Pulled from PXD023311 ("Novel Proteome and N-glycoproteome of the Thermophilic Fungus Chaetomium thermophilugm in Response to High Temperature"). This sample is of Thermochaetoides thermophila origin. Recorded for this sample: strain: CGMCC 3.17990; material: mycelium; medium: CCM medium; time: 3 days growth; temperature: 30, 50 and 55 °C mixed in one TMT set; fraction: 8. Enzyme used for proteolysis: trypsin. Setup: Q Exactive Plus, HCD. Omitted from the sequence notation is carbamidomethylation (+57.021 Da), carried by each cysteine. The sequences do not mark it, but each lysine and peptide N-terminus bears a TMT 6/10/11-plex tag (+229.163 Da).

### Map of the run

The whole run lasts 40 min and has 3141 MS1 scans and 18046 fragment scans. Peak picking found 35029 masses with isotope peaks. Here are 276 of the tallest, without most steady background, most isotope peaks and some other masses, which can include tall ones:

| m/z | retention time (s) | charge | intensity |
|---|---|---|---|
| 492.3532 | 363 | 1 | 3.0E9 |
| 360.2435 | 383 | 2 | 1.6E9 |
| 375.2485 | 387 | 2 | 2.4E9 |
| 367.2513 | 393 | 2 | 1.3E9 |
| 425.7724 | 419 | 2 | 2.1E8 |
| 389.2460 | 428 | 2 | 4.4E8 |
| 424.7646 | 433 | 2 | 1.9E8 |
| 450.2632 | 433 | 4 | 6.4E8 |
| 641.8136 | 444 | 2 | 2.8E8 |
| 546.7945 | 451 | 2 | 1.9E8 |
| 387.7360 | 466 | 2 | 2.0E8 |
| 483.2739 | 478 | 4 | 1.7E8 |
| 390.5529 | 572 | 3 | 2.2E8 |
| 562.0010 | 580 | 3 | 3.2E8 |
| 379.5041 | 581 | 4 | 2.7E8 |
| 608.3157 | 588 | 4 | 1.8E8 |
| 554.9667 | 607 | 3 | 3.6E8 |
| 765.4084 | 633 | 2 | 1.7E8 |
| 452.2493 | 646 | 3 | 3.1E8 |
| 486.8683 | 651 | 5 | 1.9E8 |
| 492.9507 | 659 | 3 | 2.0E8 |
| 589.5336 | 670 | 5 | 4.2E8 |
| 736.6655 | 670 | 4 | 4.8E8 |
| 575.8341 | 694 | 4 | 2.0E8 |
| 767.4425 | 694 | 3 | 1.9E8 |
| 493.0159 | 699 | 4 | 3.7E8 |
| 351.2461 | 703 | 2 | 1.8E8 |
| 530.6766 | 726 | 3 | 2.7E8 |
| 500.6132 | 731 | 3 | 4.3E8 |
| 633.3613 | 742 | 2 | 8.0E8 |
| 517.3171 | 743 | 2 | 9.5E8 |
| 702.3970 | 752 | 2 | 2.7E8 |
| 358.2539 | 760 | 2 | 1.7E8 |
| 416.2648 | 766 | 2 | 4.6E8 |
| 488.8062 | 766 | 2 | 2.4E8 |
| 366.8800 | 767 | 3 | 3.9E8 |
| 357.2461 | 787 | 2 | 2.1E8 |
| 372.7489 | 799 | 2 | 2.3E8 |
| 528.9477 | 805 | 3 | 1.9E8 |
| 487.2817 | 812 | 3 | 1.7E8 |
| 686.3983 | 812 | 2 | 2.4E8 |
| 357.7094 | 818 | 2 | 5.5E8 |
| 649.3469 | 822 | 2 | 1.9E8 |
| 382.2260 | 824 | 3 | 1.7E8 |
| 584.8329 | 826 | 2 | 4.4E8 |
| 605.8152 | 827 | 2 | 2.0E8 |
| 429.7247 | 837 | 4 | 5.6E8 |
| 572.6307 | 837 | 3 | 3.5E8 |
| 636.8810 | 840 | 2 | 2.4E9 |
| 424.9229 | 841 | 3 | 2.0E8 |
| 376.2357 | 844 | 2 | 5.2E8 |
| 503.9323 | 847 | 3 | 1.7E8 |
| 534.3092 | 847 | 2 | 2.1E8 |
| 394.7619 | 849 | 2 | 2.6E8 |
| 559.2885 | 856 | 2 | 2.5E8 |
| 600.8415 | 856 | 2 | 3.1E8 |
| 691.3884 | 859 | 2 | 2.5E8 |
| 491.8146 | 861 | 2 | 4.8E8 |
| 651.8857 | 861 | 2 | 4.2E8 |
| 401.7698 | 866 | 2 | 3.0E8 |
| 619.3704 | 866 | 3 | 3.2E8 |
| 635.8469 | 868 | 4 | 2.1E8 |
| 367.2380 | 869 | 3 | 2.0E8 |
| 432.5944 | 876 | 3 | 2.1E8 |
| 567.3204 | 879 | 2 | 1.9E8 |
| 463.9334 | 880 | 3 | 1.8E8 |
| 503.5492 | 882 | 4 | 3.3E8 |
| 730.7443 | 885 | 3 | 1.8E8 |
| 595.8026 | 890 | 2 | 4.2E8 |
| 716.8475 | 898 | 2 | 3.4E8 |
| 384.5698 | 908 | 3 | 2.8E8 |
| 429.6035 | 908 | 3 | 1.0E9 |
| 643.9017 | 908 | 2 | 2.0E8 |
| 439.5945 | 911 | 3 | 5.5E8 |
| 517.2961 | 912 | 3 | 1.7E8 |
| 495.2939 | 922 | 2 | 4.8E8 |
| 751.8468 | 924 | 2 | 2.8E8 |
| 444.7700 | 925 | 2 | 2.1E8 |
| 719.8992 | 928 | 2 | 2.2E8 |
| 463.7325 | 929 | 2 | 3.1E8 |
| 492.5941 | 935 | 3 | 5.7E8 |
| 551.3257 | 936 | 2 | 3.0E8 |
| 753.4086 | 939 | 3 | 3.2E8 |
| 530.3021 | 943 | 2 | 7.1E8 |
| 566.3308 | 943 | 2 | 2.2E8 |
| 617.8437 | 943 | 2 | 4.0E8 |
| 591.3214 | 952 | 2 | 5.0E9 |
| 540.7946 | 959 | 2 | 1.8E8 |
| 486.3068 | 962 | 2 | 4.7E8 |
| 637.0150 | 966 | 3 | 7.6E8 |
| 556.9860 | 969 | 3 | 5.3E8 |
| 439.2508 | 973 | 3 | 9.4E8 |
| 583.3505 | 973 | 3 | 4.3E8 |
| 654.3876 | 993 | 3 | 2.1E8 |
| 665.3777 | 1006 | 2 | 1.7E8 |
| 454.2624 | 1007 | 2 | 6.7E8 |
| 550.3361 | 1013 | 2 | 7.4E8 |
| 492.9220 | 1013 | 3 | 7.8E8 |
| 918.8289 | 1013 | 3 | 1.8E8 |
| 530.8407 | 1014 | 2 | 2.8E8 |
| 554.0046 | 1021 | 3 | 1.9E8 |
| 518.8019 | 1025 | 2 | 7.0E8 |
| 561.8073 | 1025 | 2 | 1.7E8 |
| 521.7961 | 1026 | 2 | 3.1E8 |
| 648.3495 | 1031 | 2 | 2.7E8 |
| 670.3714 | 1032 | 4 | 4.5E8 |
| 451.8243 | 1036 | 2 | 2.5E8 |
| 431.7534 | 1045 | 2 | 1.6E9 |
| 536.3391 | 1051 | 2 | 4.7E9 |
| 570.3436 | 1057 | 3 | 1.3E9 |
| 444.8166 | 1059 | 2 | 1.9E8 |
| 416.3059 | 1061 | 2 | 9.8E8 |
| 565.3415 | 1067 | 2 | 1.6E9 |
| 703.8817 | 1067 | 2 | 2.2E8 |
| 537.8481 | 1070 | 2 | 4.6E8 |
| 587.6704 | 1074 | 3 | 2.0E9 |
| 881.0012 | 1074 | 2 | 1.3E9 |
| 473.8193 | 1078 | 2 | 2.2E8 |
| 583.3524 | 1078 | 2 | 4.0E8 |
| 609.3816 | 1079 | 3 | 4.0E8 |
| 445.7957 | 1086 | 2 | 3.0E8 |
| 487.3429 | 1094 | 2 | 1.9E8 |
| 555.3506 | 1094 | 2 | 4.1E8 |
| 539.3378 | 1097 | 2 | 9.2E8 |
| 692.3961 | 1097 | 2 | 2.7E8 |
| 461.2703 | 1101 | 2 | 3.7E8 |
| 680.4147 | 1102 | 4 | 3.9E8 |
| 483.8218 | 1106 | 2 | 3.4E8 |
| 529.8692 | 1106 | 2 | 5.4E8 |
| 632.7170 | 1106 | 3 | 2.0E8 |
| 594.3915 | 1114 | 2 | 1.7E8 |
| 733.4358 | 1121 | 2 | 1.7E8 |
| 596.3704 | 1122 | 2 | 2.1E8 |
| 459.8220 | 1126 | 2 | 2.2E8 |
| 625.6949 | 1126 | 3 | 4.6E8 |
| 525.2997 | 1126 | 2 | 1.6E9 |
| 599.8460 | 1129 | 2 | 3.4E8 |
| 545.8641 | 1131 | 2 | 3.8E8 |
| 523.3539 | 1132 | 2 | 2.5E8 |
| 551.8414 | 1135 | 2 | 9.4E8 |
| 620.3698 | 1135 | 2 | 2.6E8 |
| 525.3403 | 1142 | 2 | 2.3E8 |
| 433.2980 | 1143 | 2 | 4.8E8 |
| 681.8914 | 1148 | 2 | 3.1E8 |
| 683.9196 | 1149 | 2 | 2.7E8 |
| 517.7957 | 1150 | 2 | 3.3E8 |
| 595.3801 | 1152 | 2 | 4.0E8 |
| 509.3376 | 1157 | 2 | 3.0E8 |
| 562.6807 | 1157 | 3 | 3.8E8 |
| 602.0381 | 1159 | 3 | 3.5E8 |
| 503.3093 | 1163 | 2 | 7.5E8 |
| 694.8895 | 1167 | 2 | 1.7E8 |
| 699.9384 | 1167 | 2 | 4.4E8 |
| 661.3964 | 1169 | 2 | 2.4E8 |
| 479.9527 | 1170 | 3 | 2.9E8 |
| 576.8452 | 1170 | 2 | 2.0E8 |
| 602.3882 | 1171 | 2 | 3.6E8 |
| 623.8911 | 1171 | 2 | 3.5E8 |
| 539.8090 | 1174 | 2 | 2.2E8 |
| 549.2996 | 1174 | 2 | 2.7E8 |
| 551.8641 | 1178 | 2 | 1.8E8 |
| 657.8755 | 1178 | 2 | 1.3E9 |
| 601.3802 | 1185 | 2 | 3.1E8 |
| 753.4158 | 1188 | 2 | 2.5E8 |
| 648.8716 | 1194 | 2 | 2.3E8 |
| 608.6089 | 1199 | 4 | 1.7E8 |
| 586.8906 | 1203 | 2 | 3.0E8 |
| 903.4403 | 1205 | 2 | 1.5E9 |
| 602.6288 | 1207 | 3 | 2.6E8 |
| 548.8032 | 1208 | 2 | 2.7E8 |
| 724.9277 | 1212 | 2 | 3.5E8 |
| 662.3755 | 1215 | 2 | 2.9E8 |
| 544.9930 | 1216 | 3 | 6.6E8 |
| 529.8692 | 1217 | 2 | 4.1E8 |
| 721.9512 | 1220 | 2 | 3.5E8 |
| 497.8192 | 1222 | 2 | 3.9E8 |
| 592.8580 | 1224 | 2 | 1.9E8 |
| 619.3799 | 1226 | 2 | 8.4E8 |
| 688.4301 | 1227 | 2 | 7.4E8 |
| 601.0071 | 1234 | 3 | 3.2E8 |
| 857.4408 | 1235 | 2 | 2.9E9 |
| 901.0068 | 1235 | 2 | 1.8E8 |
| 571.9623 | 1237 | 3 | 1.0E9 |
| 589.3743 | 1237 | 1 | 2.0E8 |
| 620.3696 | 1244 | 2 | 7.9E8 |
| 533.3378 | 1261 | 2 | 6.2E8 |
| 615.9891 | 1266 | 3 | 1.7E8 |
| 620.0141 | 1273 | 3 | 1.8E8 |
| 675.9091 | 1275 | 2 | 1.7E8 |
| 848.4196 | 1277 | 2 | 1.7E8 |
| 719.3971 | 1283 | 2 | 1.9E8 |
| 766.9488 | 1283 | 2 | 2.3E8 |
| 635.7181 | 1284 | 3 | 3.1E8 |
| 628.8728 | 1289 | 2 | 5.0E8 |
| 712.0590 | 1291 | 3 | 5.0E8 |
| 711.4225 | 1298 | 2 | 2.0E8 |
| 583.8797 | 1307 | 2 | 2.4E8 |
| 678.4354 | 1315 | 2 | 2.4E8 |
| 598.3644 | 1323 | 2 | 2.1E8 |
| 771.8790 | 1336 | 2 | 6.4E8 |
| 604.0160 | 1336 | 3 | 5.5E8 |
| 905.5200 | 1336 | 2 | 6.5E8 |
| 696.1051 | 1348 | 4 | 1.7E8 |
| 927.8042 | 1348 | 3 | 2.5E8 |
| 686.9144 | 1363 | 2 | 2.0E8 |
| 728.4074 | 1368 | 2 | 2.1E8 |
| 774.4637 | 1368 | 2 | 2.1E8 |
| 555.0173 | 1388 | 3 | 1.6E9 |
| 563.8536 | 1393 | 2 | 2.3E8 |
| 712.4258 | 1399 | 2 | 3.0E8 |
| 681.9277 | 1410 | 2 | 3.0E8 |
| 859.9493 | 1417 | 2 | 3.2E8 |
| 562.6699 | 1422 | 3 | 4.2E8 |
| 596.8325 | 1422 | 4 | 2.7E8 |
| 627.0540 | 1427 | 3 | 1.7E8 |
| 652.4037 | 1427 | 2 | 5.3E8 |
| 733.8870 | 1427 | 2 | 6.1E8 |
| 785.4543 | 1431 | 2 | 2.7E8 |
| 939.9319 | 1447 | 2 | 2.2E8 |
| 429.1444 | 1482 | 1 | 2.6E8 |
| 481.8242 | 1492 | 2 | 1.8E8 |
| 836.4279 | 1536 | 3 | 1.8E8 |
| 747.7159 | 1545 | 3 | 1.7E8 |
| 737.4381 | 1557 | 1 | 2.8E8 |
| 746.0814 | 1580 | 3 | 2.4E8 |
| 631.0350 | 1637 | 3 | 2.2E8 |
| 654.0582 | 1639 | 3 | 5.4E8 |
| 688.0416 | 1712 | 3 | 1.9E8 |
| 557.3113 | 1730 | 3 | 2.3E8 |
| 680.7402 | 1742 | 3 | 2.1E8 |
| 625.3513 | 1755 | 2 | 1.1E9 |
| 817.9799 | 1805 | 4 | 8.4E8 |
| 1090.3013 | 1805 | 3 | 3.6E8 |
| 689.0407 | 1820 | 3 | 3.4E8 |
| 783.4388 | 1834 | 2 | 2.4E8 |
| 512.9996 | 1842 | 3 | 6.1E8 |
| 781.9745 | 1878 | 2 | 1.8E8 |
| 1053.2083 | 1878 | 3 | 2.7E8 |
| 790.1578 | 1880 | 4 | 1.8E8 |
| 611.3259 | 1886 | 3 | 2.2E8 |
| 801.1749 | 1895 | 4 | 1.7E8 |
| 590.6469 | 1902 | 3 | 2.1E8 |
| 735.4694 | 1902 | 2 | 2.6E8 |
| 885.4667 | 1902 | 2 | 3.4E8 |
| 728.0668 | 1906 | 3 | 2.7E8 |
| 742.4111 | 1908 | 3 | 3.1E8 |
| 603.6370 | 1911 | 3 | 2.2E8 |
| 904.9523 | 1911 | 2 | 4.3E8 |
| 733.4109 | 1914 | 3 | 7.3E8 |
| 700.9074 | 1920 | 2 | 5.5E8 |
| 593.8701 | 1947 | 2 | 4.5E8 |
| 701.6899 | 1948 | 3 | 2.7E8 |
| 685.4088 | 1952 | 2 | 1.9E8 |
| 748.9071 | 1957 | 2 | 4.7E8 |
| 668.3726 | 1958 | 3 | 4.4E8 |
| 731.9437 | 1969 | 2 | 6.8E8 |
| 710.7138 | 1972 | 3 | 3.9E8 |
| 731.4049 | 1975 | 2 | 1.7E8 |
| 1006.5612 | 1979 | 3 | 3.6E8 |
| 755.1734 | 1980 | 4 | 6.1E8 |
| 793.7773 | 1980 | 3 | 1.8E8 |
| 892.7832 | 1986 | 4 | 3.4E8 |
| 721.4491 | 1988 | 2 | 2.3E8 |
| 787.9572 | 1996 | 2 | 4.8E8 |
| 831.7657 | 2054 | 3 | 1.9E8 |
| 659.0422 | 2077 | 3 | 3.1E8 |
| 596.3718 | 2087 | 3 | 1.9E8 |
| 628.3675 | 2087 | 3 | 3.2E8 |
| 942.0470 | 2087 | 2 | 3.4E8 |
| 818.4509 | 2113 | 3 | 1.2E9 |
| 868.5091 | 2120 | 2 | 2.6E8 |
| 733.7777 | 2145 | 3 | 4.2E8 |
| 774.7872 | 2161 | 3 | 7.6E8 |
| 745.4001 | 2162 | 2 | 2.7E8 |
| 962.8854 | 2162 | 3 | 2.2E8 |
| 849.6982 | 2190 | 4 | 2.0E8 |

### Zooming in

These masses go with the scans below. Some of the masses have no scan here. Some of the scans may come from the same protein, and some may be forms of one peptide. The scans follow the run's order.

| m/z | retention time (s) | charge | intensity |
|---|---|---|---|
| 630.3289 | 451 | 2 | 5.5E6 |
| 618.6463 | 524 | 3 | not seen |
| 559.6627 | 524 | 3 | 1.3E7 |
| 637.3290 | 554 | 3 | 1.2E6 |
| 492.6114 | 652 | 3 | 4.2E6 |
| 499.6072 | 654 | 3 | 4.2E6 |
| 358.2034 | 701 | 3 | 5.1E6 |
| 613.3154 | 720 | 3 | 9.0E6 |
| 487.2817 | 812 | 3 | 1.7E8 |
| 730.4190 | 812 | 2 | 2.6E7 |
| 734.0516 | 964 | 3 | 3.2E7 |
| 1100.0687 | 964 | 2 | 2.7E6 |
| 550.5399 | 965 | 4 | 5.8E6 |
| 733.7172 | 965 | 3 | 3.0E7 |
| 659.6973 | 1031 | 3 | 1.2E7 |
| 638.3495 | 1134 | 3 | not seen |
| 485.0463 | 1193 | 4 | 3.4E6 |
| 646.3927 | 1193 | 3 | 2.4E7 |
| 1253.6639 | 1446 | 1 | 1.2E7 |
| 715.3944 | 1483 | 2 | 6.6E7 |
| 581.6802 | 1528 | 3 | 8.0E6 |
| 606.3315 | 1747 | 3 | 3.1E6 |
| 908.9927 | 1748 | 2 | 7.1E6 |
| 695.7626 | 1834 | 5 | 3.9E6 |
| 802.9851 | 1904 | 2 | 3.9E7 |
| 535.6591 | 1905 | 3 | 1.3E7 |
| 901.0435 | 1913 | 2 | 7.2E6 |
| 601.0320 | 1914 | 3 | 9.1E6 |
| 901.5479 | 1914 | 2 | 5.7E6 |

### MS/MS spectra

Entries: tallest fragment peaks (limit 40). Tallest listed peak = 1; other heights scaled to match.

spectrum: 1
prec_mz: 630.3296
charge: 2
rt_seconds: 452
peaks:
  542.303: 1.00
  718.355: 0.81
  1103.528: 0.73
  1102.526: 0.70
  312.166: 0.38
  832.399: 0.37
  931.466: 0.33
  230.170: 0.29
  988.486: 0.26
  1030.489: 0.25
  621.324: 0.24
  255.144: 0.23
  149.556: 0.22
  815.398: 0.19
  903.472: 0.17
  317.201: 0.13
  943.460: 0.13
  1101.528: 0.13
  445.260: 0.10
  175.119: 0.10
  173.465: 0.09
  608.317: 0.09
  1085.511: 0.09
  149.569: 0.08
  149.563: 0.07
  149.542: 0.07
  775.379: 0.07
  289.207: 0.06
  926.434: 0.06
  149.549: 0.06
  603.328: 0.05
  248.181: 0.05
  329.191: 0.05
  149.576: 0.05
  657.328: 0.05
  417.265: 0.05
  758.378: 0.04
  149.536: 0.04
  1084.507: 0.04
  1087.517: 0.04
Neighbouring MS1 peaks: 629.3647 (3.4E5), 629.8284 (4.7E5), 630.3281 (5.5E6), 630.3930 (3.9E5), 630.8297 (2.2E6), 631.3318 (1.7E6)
Assignment: SQGTDGGVGPR (99%)
Identified fragments: 175.119 (y1) | 230.170 (cleaved tag) | 255.144 (y2-NH3) | 289.207 (a1) | 312.166 (y3-NH3) | 317.201 (b1) | 329.191 (y3) | 417.265 (a2) | 445.260 (b2) | 542.303 (y6) | 603.328 (b4) | 621.324 (parent-H2O(2+)) | 657.328 (y7) | 718.355 (b5) | 758.378 (y8) | 775.379 (b6) | 815.398 (y9) | 832.399 (b7) | 903.472 (a8) | 926.434 (y10-NH3) | 931.466 (b8) | 943.460 (y10) | 988.486 (b9)

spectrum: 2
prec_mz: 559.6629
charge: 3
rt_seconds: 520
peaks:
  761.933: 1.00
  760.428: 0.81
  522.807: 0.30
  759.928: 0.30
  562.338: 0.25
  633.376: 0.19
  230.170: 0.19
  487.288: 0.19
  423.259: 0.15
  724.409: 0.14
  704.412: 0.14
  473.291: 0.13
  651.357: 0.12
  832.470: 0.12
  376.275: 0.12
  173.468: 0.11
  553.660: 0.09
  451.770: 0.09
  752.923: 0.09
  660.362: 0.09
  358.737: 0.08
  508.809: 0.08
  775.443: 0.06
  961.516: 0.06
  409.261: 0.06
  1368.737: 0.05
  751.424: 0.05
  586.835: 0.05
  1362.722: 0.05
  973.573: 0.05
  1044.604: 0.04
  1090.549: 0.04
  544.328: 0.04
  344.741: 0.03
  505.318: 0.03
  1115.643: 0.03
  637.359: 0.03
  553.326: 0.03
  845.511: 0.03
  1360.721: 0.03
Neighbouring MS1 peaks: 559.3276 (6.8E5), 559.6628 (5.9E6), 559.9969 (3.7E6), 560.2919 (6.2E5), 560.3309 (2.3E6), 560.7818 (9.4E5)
Assignment: KEEGAAAGEK (99%)
Identified fragments: 230.170 (cleaved tag) | 358.737 (b2(2+)) | 376.275 (y1) | 423.259 (b3(2+)) | 451.770 (b4(2+)) | 487.288 (b5(2+)) | 505.318 (y2) | 522.807 (b6(2+)) | 544.328 (y3-H2O) | 553.660 (parent-H2O(3+)) | 562.338 (y3) | 586.835 (b8(2+)) | 633.376 (y4) | 651.357 (b9(2+)) | 704.412 (y5) | 775.443 (y6) | 832.470 (y7) | 845.511 (b3) | 961.516 (y8) | 973.573 (b5) | 1044.604 (b6) | 1090.549 (y9) | 1115.643 (b7)

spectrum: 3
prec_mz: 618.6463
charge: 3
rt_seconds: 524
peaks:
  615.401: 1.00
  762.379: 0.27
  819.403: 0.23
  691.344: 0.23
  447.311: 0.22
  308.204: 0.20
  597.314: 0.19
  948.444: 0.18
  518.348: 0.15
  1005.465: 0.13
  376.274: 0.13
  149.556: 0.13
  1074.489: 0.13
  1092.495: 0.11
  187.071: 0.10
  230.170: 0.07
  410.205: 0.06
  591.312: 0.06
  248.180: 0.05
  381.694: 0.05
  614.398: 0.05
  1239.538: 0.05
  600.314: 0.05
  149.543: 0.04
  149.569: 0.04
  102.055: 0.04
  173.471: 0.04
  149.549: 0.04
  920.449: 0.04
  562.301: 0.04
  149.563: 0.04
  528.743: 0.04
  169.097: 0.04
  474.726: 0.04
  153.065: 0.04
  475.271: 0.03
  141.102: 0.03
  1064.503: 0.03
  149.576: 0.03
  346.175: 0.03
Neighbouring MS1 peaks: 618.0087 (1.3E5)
Assignment: SASSEAGEGSM(ox)PAAK (99%)
Identified fragments: 102.055 (immonium E) | 141.102 (int. PA-CO) | 169.097 (int. PA) | 187.071 (int. GE) | 230.170 (cleaved tag) | 308.204 (y4(2+)) | 376.274 (y1) | 447.311 (y2) | 475.271 (b3) | 518.348 (y3) | 562.301 (b4) | 597.314 (parent-CH4SO(3+)) | 615.401 (y4) | 691.344 (b5) | 762.379 (b6) | 819.403 (b7) | 920.449 (a8) | 948.444 (b8) | 1005.465 (b9) | 1064.503 (a10) | 1074.489 (b10-H2O) | 1092.495 (b10) | 1239.538 (b11)

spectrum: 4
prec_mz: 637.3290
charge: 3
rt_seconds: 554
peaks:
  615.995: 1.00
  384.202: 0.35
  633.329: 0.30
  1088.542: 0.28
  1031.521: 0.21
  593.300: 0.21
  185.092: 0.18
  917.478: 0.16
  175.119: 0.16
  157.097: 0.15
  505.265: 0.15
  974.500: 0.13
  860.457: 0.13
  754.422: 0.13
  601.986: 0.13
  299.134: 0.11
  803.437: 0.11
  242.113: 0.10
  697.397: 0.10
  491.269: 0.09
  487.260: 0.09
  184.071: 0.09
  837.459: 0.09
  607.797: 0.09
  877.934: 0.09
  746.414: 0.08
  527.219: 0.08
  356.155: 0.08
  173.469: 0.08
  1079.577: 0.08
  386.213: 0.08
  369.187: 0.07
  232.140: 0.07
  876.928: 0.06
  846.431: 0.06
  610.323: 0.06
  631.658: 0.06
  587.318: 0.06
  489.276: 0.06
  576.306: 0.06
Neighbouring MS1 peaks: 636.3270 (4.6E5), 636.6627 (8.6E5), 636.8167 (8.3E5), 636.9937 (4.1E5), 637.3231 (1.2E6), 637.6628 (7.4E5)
Assignment: RHEDLEM(ox)GPITPNR (99%)
Identified fragments: 175.119 (y1) | 369.187 (y3-NH3) | 384.202 (b4(2+)) | 386.213 (y3) | 487.260 (y4) | 505.265 (b6(2+)) | 615.995 (parent-CH4SO(3+)) | 631.658 (parent-NH3(3+)) | 697.397 (y6) | 754.422 (y7) | 837.459 (y8-CH4SO) | 1079.577 (y10-CH4SO)

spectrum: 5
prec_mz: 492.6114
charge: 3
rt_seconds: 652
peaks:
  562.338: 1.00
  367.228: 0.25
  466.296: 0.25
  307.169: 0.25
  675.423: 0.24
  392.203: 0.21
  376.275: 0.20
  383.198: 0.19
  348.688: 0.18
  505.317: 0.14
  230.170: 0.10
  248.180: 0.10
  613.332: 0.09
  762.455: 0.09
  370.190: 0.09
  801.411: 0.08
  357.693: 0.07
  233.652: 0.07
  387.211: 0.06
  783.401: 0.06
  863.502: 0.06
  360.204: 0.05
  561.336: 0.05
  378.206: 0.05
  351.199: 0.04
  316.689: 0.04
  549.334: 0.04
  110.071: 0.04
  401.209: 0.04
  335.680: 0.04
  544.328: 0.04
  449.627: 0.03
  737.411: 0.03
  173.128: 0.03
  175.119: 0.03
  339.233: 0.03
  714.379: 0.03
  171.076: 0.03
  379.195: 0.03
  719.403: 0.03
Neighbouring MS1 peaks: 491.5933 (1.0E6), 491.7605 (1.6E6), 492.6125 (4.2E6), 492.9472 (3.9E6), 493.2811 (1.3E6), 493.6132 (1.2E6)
Assignment: HVM(ox)TSIGEK (99%)
Identified fragments: 110.071 (immonium H) | 230.170 (cleaved tag) | 233.652 (b2(2+)) | 307.169 (b3(2+)) | 339.233 (a1) | 348.688 (b4-H2O(2+)) | 357.693 (b4(2+)) | 367.228 (b1) | 376.275 (y1) | 392.203 (b5-H2O(2+)) | 401.209 (b5(2+)) | 466.296 (b2) | 505.317 (y2) | 544.328 (y3-H2O) | 549.334 (b3-CH4SO) | 562.338 (y3) | 613.332 (b3) | 675.423 (y4) | 714.379 (b4) | 737.411 (b5-CH4SO) | 762.455 (y5) | 783.401 (b5-H2O) | 801.411 (b5) | 863.502 (y6)

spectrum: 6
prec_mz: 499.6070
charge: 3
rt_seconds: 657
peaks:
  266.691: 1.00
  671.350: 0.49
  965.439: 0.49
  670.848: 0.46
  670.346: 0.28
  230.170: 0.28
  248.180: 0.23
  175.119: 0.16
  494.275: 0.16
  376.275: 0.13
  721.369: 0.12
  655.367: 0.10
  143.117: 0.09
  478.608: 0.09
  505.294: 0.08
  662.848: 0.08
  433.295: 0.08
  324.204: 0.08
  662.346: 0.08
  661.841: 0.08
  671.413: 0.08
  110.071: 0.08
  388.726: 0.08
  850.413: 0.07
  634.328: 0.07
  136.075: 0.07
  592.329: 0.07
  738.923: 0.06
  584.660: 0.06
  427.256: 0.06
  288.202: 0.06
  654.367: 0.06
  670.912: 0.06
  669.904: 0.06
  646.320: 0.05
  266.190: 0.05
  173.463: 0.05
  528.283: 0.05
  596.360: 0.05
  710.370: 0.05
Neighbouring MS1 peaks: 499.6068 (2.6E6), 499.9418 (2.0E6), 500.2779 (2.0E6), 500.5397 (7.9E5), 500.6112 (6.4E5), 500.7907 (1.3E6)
Assignment: FQSEEDKR (99%)
Identified fragments: 175.119 (y1) | 230.170 (cleaved tag) | 266.691 (y2(2+)) | 324.204 (y3(2+)) | 388.726 (y4(2+)) | 505.294 (b2) | 592.329 (b3) | 721.369 (b4) | 850.413 (b5) | 965.439 (b6)

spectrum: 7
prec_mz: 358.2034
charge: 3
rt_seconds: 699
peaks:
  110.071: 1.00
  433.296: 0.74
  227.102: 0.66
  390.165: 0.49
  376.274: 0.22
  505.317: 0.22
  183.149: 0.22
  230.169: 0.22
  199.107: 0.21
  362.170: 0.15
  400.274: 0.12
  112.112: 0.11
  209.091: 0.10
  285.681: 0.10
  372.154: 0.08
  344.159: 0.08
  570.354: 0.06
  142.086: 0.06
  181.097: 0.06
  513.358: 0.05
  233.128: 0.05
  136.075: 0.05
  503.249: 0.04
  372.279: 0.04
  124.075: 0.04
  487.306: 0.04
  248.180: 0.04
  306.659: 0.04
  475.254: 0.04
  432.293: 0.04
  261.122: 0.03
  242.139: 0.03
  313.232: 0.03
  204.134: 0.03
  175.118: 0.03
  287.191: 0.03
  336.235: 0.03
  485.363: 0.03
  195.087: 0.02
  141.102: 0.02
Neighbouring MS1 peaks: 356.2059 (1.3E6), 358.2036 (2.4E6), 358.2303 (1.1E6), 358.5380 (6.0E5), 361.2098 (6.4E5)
Assignment: no peptide assigned

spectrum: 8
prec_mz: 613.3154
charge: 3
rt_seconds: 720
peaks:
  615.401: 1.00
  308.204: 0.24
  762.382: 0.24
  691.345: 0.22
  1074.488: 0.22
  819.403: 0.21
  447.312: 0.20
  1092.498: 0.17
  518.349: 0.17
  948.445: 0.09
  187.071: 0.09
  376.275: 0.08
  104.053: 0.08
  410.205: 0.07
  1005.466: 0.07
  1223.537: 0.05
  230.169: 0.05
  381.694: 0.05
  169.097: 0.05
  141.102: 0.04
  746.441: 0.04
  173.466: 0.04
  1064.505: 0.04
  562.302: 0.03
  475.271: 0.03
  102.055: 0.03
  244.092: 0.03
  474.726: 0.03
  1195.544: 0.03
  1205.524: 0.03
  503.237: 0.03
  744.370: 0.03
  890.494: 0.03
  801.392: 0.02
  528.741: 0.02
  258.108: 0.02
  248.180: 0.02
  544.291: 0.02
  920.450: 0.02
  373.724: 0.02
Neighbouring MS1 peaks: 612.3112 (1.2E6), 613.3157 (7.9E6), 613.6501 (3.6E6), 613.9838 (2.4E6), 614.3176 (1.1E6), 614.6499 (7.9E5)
Compared with scan 3, this peptide measures about 15.99 Da lighter. Recurring here: that scan's b8, b9, b10, y1, y2, y3, y4 and y4(2+). Moved by the same mass: that scan's b11 to 1223.537.
Assignment: SASSEAGEGSMPAAK (99%)
Identified fragments: 102.055 (immonium E) | 104.053 (immonium M) | 141.102 (int. PA-CO) | 169.097 (int. PA) | 187.071 (int. GE) | 230.169 (cleaved tag) | 244.092 (int. GEG) | 258.108 (int. EAG) | 308.204 (y4(2+)) | 373.724 (y5(2+)) | 376.275 (y1) | 447.312 (y2) | 475.271 (b3) | 518.349 (y3) | 544.291 (b4-H2O) | 562.302 (b4) | 615.401 (y4) | 691.345 (b5) | 744.370 (b6-H2O) | 746.441 (y5) | 762.382 (b6) | 801.392 (b7-H2O) | 819.403 (b7) | 890.494 (y7) | 920.450 (a8) | 948.445 (b8) | 1005.466 (b9) | 1064.505 (a10) | 1074.488 (b10-H2O) | 1092.498 (b10) | 1195.544 (a11) | 1205.524 (b11-H2O) | 1223.537 (b11)

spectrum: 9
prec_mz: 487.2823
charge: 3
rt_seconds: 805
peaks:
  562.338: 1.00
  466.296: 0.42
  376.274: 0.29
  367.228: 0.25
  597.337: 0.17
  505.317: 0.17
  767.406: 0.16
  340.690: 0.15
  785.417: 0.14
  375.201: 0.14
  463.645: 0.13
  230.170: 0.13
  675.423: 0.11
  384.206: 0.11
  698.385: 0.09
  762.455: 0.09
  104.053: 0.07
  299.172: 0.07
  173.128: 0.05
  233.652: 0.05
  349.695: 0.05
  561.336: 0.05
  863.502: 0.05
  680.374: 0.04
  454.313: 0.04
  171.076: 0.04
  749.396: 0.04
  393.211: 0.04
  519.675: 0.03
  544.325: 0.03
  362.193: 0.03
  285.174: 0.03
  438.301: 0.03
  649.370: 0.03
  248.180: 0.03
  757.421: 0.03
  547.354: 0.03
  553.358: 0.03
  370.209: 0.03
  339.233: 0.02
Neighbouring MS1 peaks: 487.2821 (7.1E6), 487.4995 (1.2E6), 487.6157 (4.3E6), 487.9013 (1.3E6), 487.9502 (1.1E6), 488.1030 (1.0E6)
Against scan 5, the neutral mass is about 15.99 Da lighter. Recurring here: that scan's b2, b2(2+), y1, y2, y3, y4, y5 and y6. Shifted by that mass, divided by the ion's charge: that scan's b3 to 597.337, b3(2+) to 299.172, b4 to 698.385, b4(2+) to 349.695, b5 to 785.417.
Assignment: HVMTSIGEK (99%)
Identified fragments: 104.053 (immonium M) | 230.170 (cleaved tag) | 233.652 (b2(2+)) | 299.172 (b3(2+)) | 339.233 (a1) | 340.690 (b4-H2O(2+)) | 349.695 (b4(2+)) | 367.228 (b1) | 376.274 (y1) | 384.206 (b5-H2O(2+)) | 393.211 (b5(2+)) | 438.301 (a2) | 466.296 (b2) | 505.317 (y2) | 544.325 (y3-H2O) | 562.338 (y3) | 597.337 (b3) | 675.423 (y4) | 680.374 (b4-H2O) | 698.385 (b4) | 757.421 (a5) | 762.455 (y5) | 767.406 (b5-H2O) | 785.417 (b5) | 863.502 (y6)

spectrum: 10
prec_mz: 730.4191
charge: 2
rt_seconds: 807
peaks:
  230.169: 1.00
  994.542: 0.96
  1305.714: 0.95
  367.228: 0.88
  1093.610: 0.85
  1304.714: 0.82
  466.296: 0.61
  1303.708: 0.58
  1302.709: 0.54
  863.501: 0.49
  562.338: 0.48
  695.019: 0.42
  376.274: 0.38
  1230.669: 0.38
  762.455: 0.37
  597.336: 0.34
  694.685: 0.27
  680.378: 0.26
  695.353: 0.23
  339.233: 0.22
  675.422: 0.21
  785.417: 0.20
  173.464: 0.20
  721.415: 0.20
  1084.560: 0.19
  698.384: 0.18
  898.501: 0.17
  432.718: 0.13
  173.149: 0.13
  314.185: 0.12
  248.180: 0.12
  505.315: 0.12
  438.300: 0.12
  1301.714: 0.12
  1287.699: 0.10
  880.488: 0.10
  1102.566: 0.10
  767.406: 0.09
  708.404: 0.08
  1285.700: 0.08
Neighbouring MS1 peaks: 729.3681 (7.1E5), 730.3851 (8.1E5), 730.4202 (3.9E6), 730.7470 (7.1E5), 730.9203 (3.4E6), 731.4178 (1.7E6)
The same neutral mass as scan 9, at another charge and at about the same time. The peaks in common include that scan's b4, b5, y1, y2, y3, y4, y5 and y6.
Assignment: HVMTSIGEK (99%)
Identified fragments: 230.169 (cleaved tag) | 339.233 (a1) | 367.228 (b1) | 376.274 (y1) | 438.300 (a2) | 466.296 (b2) | 505.315 (y2) | 562.338 (y3) | 597.336 (b3) | 675.422 (y4) | 680.378 (b4-H2O) | 698.384 (b4) | 721.415 (parent-H2O(2+)) | 762.455 (y5) | 767.406 (b5-H2O) | 785.417 (b5) | 863.501 (y6) | 880.488 (b6-H2O) | 898.501 (b6) | 994.542 (y7) | 1084.560 (b8) | 1093.610 (y8)

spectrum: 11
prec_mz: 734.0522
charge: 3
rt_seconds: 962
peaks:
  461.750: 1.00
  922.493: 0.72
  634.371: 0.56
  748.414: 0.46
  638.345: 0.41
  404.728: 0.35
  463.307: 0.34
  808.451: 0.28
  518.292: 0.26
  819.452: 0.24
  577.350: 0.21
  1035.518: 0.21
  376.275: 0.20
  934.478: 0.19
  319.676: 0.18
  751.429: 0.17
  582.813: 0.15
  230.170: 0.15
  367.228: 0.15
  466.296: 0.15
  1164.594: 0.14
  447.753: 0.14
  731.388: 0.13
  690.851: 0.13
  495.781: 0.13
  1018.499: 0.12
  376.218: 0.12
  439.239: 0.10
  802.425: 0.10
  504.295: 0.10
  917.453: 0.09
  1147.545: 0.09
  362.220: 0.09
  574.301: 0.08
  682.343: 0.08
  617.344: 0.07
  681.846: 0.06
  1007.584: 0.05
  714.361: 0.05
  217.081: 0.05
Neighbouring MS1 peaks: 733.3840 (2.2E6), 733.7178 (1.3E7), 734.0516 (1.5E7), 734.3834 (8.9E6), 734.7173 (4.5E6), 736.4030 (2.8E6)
Assignment: HVGDLGNIETDANGNSK isolated at M+1 (99%)
Identified fragments: 217.081 (int. TD) | 230.170 (cleaved tag) | 319.676 (b4(2+)) | 367.228 (b1) | 376.218 (b5(2+)) | 376.275 (y1) | 404.728 (b6(2+)) | 461.750 (b7(2+)) | 463.307 (y2) | 466.296 (b2) | 518.292 (b8(2+)) | 574.301 (b9-NH3(2+)) | 577.350 (y3) | 582.813 (b9(2+)) | 617.344 (y4-NH3) | 634.371 (y4) | 638.345 (b4) | 681.846 (b11-H2O(2+)) | 682.343 (b11-NH3(2+)) | 690.851 (b11(2+)) | 731.388 (y5-NH3) | 748.414 (y5) | 751.429 (b5) | 802.425 (y6-NH3) | 808.451 (b6) | 819.452 (y6) | 917.453 (y7-NH3) | 922.493 (b7) | 934.478 (y7) | 1018.499 (y8-NH3) | 1035.518 (y8) | 1147.545 (y9-NH3)

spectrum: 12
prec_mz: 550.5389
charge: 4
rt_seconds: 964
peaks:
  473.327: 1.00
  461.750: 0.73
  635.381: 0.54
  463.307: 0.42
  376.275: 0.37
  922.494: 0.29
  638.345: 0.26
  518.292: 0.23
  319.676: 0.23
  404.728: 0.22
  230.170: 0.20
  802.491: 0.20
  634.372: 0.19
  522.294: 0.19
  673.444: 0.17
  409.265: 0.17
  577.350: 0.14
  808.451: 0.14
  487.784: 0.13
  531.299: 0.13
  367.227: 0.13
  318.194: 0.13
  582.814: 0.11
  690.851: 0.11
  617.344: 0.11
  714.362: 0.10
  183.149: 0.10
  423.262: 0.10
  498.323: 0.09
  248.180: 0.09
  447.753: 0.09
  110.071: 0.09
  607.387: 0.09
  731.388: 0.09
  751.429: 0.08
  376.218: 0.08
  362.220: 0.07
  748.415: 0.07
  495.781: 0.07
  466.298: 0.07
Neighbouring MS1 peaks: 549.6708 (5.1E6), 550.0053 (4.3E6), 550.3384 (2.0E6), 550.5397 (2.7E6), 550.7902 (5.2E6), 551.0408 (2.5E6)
Assignment: HVGDLGNIETDANGNSK (99%)
Identified fragments: 110.071 (immonium H) | 230.170 (cleaved tag) | 319.676 (b4(2+)) | 367.227 (b1) | 376.218 (b5(2+)) | 376.275 (y1) | 404.728 (b6(2+)) | 461.750 (b7(2+)) | 463.307 (y2) | 466.298 (b2) | 518.292 (b8(2+)) | 577.350 (y3) | 582.814 (b9(2+)) | 617.344 (y4-NH3) | 634.372 (y4) | 638.345 (b4) | 690.851 (b11(2+)) | 731.388 (y5-NH3) | 748.415 (y5) | 751.429 (b5) | 808.451 (b6) | 922.494 (b7)

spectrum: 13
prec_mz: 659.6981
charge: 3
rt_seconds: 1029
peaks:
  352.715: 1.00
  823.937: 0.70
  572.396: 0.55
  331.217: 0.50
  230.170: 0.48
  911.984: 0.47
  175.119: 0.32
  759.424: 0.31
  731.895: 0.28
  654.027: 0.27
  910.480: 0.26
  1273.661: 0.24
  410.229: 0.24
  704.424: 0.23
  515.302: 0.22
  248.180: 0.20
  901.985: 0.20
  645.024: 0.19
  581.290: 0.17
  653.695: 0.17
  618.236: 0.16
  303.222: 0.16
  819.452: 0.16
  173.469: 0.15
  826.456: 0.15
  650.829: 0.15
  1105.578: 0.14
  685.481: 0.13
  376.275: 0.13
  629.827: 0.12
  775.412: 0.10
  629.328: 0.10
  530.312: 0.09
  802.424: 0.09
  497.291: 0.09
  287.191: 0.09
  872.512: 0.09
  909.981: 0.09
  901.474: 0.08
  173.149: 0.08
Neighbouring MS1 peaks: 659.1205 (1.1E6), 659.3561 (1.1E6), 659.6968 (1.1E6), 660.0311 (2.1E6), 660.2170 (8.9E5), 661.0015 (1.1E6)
Assignment: TPSPFLSAQN(deam)GKDR (99%)
Identified fragments: 175.119 (y1) | 230.170 (cleaved tag) | 303.222 (a1) | 331.217 (b1) | 352.715 (y4(2+)) | 410.229 (y5(2+)) | 497.291 (b3-H2O) | 515.302 (b3) | 530.312 (int. N(deam)GK) | 629.328 (int. PSPFLS) | 653.695 (parent-H2O(3+)) | 654.027 (parent-NH3(3+)) | 704.424 (y4) | 731.895 (y11(2+)) | 759.424 (b5) | 775.412 (y12(2+)) | 802.424 (y5-NH3) | 819.452 (y5) | 823.937 (y13(2+)) | 872.512 (b6) | 901.985 (b13(2+)) | 1105.578 (y8) | 1273.661 (b10)

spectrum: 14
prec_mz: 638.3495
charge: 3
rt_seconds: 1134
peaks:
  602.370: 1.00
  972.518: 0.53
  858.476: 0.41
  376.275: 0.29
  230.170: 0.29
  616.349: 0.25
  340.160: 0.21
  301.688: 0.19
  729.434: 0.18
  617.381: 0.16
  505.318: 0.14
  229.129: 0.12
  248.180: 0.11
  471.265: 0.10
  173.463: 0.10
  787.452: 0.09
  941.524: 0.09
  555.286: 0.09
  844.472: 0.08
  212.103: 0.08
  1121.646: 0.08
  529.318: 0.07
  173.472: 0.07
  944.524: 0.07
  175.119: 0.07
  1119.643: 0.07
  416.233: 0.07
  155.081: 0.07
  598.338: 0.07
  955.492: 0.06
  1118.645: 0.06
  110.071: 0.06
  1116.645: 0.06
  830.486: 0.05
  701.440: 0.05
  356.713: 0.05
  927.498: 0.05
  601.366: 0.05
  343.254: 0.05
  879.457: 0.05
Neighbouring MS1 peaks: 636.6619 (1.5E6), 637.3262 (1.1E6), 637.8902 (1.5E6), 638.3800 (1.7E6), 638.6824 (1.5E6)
Assignment: GELSLENPGGQPEK (99%)
Identified fragments: 155.081 (int. PG) | 212.103 (int. NP) | 230.170 (cleaved tag) | 301.688 (y3(2+)) | 340.160 (int. PGGQ) | 356.713 (y4-H2O(2+)) | 376.275 (y1) | 416.233 (b2) | 471.265 (y7(2+)) | 505.318 (y2) | 529.318 (b3) | 598.338 (b4-H2O) | 602.370 (y3) | 616.349 (b4) | 701.440 (a5) | 729.434 (b5) | 787.452 (y5) | 830.486 (a6) | 844.472 (y6) | 858.476 (b6) | 941.524 (y7) | 944.524 (a7) | 955.492 (b7-NH3) | 972.518 (b7)

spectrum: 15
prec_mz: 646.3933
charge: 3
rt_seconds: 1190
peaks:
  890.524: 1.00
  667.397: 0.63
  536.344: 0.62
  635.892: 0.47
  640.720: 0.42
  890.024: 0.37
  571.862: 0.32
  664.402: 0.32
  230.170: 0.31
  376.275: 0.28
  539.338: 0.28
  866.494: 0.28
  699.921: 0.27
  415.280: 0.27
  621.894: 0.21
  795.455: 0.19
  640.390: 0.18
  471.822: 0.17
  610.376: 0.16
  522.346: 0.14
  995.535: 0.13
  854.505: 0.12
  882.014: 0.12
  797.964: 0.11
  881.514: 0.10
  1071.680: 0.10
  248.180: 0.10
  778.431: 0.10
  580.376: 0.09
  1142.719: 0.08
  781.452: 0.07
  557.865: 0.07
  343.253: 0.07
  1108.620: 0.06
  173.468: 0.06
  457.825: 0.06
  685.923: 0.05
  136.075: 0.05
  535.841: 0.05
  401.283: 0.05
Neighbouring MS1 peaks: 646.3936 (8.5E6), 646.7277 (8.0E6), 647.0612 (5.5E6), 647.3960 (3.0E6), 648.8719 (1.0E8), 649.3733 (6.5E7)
Assignment: LKELEAQGAYK (99%)
Identified fragments: 136.075 (immonium Y) | 230.170 (cleaved tag) | 343.253 (b1) | 376.275 (y1) | 415.280 (b3(2+)) | 471.822 (b4(2+)) | 536.344 (b5(2+)) | 539.338 (y2) | 571.862 (b6(2+)) | 610.376 (y3) | 635.892 (b7(2+)) | 640.390 (parent-H2O(3+)) | 640.720 (parent-NH3(3+)) | 664.402 (b8(2+)) | 667.397 (y4) | 699.921 (b9(2+)) | 778.431 (y5-NH3) | 781.452 (b10(2+)) | 795.455 (y5) | 797.964 (y10(2+)) | 866.494 (y6) | 995.535 (y7) | 1071.680 (b5) | 1108.620 (y8) | 1142.719 (b6)

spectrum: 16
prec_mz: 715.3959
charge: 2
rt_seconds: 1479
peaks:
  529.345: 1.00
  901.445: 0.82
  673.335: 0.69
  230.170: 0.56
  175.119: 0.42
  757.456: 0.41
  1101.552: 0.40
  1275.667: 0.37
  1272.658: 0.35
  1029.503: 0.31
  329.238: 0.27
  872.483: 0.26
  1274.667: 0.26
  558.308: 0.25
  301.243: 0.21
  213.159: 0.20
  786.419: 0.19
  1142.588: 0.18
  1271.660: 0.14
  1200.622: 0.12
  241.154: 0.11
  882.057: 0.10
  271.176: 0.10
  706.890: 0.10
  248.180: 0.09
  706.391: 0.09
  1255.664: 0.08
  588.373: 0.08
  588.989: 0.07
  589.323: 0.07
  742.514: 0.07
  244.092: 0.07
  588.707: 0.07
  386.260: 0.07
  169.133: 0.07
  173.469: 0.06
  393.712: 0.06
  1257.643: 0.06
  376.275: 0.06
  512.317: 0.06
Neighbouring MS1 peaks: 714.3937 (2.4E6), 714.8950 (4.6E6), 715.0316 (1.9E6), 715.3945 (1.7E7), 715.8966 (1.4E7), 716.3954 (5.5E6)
Assignment: VGGDDIDQLIR (99%)
Identified fragments: 175.119 (y1) | 230.170 (cleaved tag) | 244.092 (int. DQ) | 271.176 (y2-NH3) | 301.243 (a1) | 329.238 (b1) | 386.260 (b2) | 512.317 (y4-NH3) | 529.345 (y4) | 558.308 (b4) | 673.335 (b5) | 706.391 (parent-H2O(2+)) | 706.890 (parent-H2O(2+) isotope) | 757.456 (y6) | 786.419 (b6) | 872.483 (y7) | 901.445 (b7) | 1029.503 (b8) | 1101.552 (y10) | 1142.588 (b9) | 1255.664 (b10)

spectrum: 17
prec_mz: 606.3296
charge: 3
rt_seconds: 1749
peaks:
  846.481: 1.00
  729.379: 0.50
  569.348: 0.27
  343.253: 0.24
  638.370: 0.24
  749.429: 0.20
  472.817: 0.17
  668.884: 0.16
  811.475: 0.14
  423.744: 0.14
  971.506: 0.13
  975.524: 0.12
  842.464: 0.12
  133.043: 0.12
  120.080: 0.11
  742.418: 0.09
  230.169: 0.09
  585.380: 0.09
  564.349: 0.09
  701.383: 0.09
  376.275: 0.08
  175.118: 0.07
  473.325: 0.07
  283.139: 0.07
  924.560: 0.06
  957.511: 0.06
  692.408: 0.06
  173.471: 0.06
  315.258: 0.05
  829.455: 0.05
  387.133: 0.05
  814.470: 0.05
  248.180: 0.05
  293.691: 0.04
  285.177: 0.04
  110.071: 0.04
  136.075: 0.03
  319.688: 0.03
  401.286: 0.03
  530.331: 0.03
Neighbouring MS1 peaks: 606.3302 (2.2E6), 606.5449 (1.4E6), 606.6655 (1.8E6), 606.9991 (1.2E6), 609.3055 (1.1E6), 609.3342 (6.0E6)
Assignment: IPECIEPGQYLLR (99%)
Identified fragments: 133.043 (immonium C(cam)) | 136.075 (immonium Y) | 175.118 (y1) | 230.169 (cleaved tag) | 283.139 (int. PGQ) | 315.258 (a1) | 343.253 (b1) | 387.133 (int. PEC) | 401.286 (y3) | 423.744 (y7(2+)) | 564.349 (y4) | 569.348 (b3) | 692.408 (y5) | 701.383 (a4) | 729.379 (b4) | 749.429 (y6) | 814.470 (a5) | 829.455 (y7-NH3) | 842.464 (b5) | 846.481 (y7) | 957.511 (y8-H2O) | 971.506 (b6) | 975.524 (y8)

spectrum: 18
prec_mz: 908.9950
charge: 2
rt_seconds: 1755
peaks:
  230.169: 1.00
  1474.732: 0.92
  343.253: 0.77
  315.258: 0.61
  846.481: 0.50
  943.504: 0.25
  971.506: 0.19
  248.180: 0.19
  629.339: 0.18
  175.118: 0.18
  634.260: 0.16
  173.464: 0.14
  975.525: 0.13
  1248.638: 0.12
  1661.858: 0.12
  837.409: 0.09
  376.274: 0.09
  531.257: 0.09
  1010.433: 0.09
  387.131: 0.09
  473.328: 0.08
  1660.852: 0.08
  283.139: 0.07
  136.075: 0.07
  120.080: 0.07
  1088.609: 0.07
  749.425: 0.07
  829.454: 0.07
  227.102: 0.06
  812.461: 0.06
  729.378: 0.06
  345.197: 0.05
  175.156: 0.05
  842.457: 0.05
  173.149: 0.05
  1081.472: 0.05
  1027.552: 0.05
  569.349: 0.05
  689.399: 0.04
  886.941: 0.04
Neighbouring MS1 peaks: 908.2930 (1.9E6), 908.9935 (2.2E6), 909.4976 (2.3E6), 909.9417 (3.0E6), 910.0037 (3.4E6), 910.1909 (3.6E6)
The same neutral mass as scan 17, in a different charge state and at about the same time. Shared peaks include scan 17's b3, b4, b5, b6, y1, y6, y7 and y8.
Assignment: IPECIEPGQYLLR (99%)
Identified fragments: 136.075 (immonium Y) | 175.118 (y1) | 227.102 (int. PE) | 230.169 (cleaved tag) | 283.139 (int. PGQ) | 315.258 (a1) | 343.253 (b1) | 387.131 (int. PEC) | 569.349 (b3) | 729.378 (b4) | 749.425 (y6) | 829.454 (y7-NH3) | 842.457 (b5) | 846.481 (y7) | 943.504 (a6) | 971.506 (b6) | 975.525 (y8) | 1088.609 (y9) | 1248.638 (y10) | 1474.732 (y12)

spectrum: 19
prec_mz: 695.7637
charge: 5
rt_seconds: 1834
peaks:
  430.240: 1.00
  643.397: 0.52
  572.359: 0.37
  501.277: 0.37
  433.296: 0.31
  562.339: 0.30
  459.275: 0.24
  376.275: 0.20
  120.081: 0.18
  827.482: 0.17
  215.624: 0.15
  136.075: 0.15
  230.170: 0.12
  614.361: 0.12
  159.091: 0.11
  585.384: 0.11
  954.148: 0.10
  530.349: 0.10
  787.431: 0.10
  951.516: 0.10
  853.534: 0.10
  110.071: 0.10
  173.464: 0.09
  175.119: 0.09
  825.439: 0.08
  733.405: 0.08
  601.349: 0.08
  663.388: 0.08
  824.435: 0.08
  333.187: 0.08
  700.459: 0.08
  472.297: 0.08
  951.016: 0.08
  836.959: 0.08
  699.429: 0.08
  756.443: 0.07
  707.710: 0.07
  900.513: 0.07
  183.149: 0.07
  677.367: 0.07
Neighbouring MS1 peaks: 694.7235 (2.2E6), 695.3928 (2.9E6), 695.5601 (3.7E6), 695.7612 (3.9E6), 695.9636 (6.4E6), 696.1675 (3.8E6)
Assignment: no confident match

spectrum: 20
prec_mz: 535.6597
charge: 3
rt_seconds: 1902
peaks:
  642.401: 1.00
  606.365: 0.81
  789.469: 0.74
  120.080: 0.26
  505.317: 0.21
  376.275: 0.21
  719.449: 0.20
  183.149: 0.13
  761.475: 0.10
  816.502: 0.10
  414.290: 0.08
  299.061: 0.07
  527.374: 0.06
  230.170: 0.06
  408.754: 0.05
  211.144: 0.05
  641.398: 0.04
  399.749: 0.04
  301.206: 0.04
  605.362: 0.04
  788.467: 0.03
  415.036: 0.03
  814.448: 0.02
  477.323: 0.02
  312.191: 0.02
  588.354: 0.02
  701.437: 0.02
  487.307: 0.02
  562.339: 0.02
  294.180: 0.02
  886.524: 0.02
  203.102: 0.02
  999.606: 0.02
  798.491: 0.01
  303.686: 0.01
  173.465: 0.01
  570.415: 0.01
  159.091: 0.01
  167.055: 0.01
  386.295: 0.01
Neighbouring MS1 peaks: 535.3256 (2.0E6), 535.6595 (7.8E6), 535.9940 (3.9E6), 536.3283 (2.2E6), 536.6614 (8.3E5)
Assignment: ALLDFPITEK (99%)
Identified fragments: 120.080 (immonium F) | 183.149 (int. PI-CO) | 211.144 (int. PI) | 230.170 (cleaved tag) | 294.180 (int. PIT-H2O) | 301.206 (b1) | 303.686 (y3(2+)) | 312.191 (int. PIT) | 376.275 (y1) | 386.295 (a2) | 399.749 (y5-H2O(2+)) | 408.754 (y5(2+)) | 414.290 (b2) | 487.307 (y2-H2O) | 505.317 (y2) | 527.374 (b3) | 588.354 (y3-H2O) | 606.365 (y3) | 642.401 (b4) | 701.437 (y4-H2O) | 719.449 (y4) | 761.475 (a5) | 789.469 (b5) | 798.491 (y5-H2O) | 816.502 (y5) | 886.524 (b6) | 999.606 (b7)

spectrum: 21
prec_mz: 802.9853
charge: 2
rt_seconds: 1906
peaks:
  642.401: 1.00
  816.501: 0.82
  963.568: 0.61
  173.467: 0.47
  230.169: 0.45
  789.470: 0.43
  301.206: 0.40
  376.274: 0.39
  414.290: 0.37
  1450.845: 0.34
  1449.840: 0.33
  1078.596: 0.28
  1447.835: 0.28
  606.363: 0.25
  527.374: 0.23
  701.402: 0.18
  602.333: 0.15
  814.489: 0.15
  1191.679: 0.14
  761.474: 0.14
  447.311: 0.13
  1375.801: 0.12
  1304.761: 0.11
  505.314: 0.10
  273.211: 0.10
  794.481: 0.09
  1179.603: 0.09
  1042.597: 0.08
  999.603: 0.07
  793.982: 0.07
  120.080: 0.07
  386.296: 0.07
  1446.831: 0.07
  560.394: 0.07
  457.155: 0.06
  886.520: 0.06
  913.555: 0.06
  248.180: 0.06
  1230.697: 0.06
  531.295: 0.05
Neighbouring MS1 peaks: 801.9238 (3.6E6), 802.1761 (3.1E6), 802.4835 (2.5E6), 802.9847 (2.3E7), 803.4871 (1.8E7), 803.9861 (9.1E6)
The same neutral mass as scan 20, at another charge and at about the same time. Recurring here: scan 20's b4, b5, b6, b7, y1, y2, y3 and y5.
Assignment: ALLDFPITEK (99%)
Identified fragments: 120.080 (immonium F) | 230.169 (cleaved tag) | 273.211 (a1) | 301.206 (b1) | 376.274 (y1) | 386.296 (a2) | 414.290 (b2) | 505.314 (y2) | 527.374 (b3) | 606.363 (y3) | 642.401 (b4) | 761.474 (a5) | 789.470 (b5) | 793.982 (parent-H2O(2+)) | 794.481 (parent-H2O(2+) isotope) | 816.501 (y5) | 886.520 (b6) | 963.568 (y6) | 999.603 (b7) | 1078.596 (y7) | 1191.679 (y8) | 1304.761 (y9)

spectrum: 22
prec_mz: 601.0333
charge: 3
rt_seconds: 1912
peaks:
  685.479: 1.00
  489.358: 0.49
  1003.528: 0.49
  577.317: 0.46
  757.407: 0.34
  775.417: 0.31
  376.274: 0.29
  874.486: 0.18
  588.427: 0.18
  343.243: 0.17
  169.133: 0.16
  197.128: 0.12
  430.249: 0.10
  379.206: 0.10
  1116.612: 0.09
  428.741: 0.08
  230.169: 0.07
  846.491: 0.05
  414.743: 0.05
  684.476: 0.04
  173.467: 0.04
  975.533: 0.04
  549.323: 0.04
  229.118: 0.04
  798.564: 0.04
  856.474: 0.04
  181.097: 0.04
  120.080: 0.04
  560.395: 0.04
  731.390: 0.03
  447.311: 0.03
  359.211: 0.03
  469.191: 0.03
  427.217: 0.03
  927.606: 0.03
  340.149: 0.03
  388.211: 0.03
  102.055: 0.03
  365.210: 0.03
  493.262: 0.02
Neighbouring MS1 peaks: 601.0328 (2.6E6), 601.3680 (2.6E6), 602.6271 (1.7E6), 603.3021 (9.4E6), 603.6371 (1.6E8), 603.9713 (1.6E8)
Assignment: EAFPTVELPVIK (99%)
Identified fragments: 102.055 (immonium E) | 120.080 (immonium F) | 169.133 (int. PV-CO) | 197.128 (int. PV) | 229.118 (int. VE) | 230.169 (cleaved tag) | 343.243 (y4(2+)) | 359.211 (b1) | 376.274 (y1) | 427.217 (int. PTVE) | 430.249 (b2) | 489.358 (y2) | 549.323 (a3) | 577.317 (b3) | 588.427 (y3) | 685.479 (y4) | 757.407 (b5-H2O) | 775.417 (b5) | 798.564 (y5) | 846.491 (a6) | 856.474 (b6-H2O) | 874.486 (b6) | 927.606 (y6) | 975.533 (a7) | 1003.528 (b7) | 1116.612 (b8)

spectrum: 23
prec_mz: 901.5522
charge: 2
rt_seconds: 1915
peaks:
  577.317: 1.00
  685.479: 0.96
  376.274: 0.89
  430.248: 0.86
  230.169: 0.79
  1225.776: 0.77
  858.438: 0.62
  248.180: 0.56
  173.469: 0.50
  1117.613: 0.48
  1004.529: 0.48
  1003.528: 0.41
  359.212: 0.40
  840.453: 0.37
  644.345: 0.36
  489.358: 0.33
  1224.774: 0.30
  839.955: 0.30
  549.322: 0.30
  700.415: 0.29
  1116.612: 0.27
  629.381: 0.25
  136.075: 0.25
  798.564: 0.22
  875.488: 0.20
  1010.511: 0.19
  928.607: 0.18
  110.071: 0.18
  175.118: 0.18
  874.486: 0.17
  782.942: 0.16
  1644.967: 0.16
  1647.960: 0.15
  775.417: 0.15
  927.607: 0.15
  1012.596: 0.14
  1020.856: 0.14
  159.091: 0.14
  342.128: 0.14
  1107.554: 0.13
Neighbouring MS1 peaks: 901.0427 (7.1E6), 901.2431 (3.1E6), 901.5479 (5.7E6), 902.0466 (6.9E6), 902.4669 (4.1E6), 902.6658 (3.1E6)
Assignment: EAFPTVELPVIK isolated at M+1 (90%)
Identified fragments: 230.169 (cleaved tag) | 359.212 (b1) | 376.274 (y1) | 430.248 (b2) | 489.358 (y2) | 549.322 (a3) | 577.317 (b3) | 685.479 (y4) | 775.417 (b5) | 798.564 (y5) | 874.486 (b6) | 875.488 (b6 isotope) | 927.607 (y6) | 928.607 (y6 isotope) | 1003.528 (b7) | 1004.529 (b7 isotope) | 1116.612 (b8) | 1117.613 (b8 isotope) | 1224.774 (y9) | 1225.776 (y9 isotope)

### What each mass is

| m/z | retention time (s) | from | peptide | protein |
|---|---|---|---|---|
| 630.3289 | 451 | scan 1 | SQGTDGGVGPR | Cyclin dependent-like protein (G0RZD3) |
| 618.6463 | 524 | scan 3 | SASSEAGEGSM(ox)PAAK | ARF GTPase activator-like protein (G0S3T9) |
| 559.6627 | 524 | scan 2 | KEEGAAAGEK | Zinc finger domain-containing protein (G0S2R6) |
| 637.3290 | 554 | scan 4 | RHEDLEM(ox)GPITPNR | KOW domain-containing protein (G0S1H9) |
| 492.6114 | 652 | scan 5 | HVM(ox)TSIGEK | Calmodulin (G0SGW8) |
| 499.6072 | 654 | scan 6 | FQSEEDKR | Oxidoreductase-like protein (G0S2C0) |
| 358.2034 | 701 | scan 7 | unlabelled | - |
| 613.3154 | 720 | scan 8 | SASSEAGEGSMPAAK | ARF GTPase activator-like protein (G0S3T9) |
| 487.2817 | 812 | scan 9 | HVMTSIGEK | Calmodulin (G0SGW8) |
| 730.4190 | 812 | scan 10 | HVMTSIGEK | Calmodulin (G0SGW8) |
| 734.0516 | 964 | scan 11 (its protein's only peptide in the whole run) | HVGDLGNIETDANGNSK isolated at M+1 | Superoxide dismutase [Cu-Zn] (G0S1F8) (rests on one peptide) |
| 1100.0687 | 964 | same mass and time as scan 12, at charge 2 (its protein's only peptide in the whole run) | HVGDLGNIETDANGNSK | Superoxide dismutase [Cu-Zn] (G0S1F8) (rests on one peptide) |
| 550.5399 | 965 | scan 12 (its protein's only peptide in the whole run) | HVGDLGNIETDANGNSK | Superoxide dismutase [Cu-Zn] (G0S1F8) (rests on one peptide) |
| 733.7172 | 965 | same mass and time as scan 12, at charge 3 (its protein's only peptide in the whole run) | HVGDLGNIETDANGNSK | Superoxide dismutase [Cu-Zn] (G0S1F8) (rests on one peptide) |
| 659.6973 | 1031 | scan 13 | TPSPFLSAQN(deam)GKDR | ARF GTPase activator-like protein (G0S3T9) |
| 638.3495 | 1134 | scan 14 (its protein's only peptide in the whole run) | GELSLENPGGQPEK | UBL3-like ubiquitin domain-containing protein (G0S4A8) (rests on one peptide) |
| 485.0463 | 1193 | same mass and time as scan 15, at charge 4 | LKELEAQGAYK | Oxidoreductase-like protein (G0S2C0) |
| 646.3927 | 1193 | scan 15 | LKELEAQGAYK | Oxidoreductase-like protein (G0S2C0) |
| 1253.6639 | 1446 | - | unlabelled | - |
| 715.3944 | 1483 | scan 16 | VGGDDIDQLIR | Zinc finger domain-containing protein (G0S2R6) |
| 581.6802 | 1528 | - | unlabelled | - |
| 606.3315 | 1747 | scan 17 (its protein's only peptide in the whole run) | IPECIEPGQYLLR | lytic cellulose monooxygenase (C4-dehydrogenating) (G0SH69) (rests on one peptide) |
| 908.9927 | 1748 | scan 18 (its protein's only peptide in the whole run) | IPECIEPGQYLLR | lytic cellulose monooxygenase (C4-dehydrogenating) (G0SH69) (rests on one peptide) |
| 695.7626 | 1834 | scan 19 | unlabelled | - |
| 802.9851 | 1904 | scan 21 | ALLDFPITEK | KOW domain-containing protein (G0S1H9) |
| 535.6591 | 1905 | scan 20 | ALLDFPITEK | KOW domain-containing protein (G0S1H9) |
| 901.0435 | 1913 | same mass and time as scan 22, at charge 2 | EAFPTVELPVIK | Cyclin dependent-like protein (G0RZD3) |
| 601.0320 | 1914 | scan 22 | EAFPTVELPVIK | Cyclin dependent-like protein (G0RZD3) |
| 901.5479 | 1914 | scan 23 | EAFPTVELPVIK isolated at M+1 | Cyclin dependent-like protein (G0RZD3) |

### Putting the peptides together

- Scans 1, 22 and 23: 2 peptides of Cyclin dependent-like protein (CTHT_0002560, G0RZD3, Chaetomium thermophilum). These scans cover residues 79-90 and 1427-1437 of its 1576 residues.
- Scans 2 and 16: 2 peptides of Zinc finger domain-containing protein (CTHT_0018200, G0S2R6, Chaetomium thermophilum). These scans cover residues 273-283 and 301-310 of its 344 residues.
- Scans 3, 8 and 13: 2 peptides of ARF GTPase activator-like protein (CTHT_0038820, G0S3T9, Chaetomium thermophilum). These scans cover residues 187-200 and 208-222 of its 494 residues.
- Scans 4, 20 and 21: 2 peptides of KOW domain-containing protein (CTHT_0013660, G0S1H9, Chaetomium thermophilum). These scans cover residues 56-69 and 89-98 of its 413 residues.
- Scans 6 and 15: 2 peptides of Oxidoreductase-like protein (CTHT_0016700, G0S2C0, Chaetomium thermophilum). These scans cover residues 7-14 and 96-106 of its 118 residues.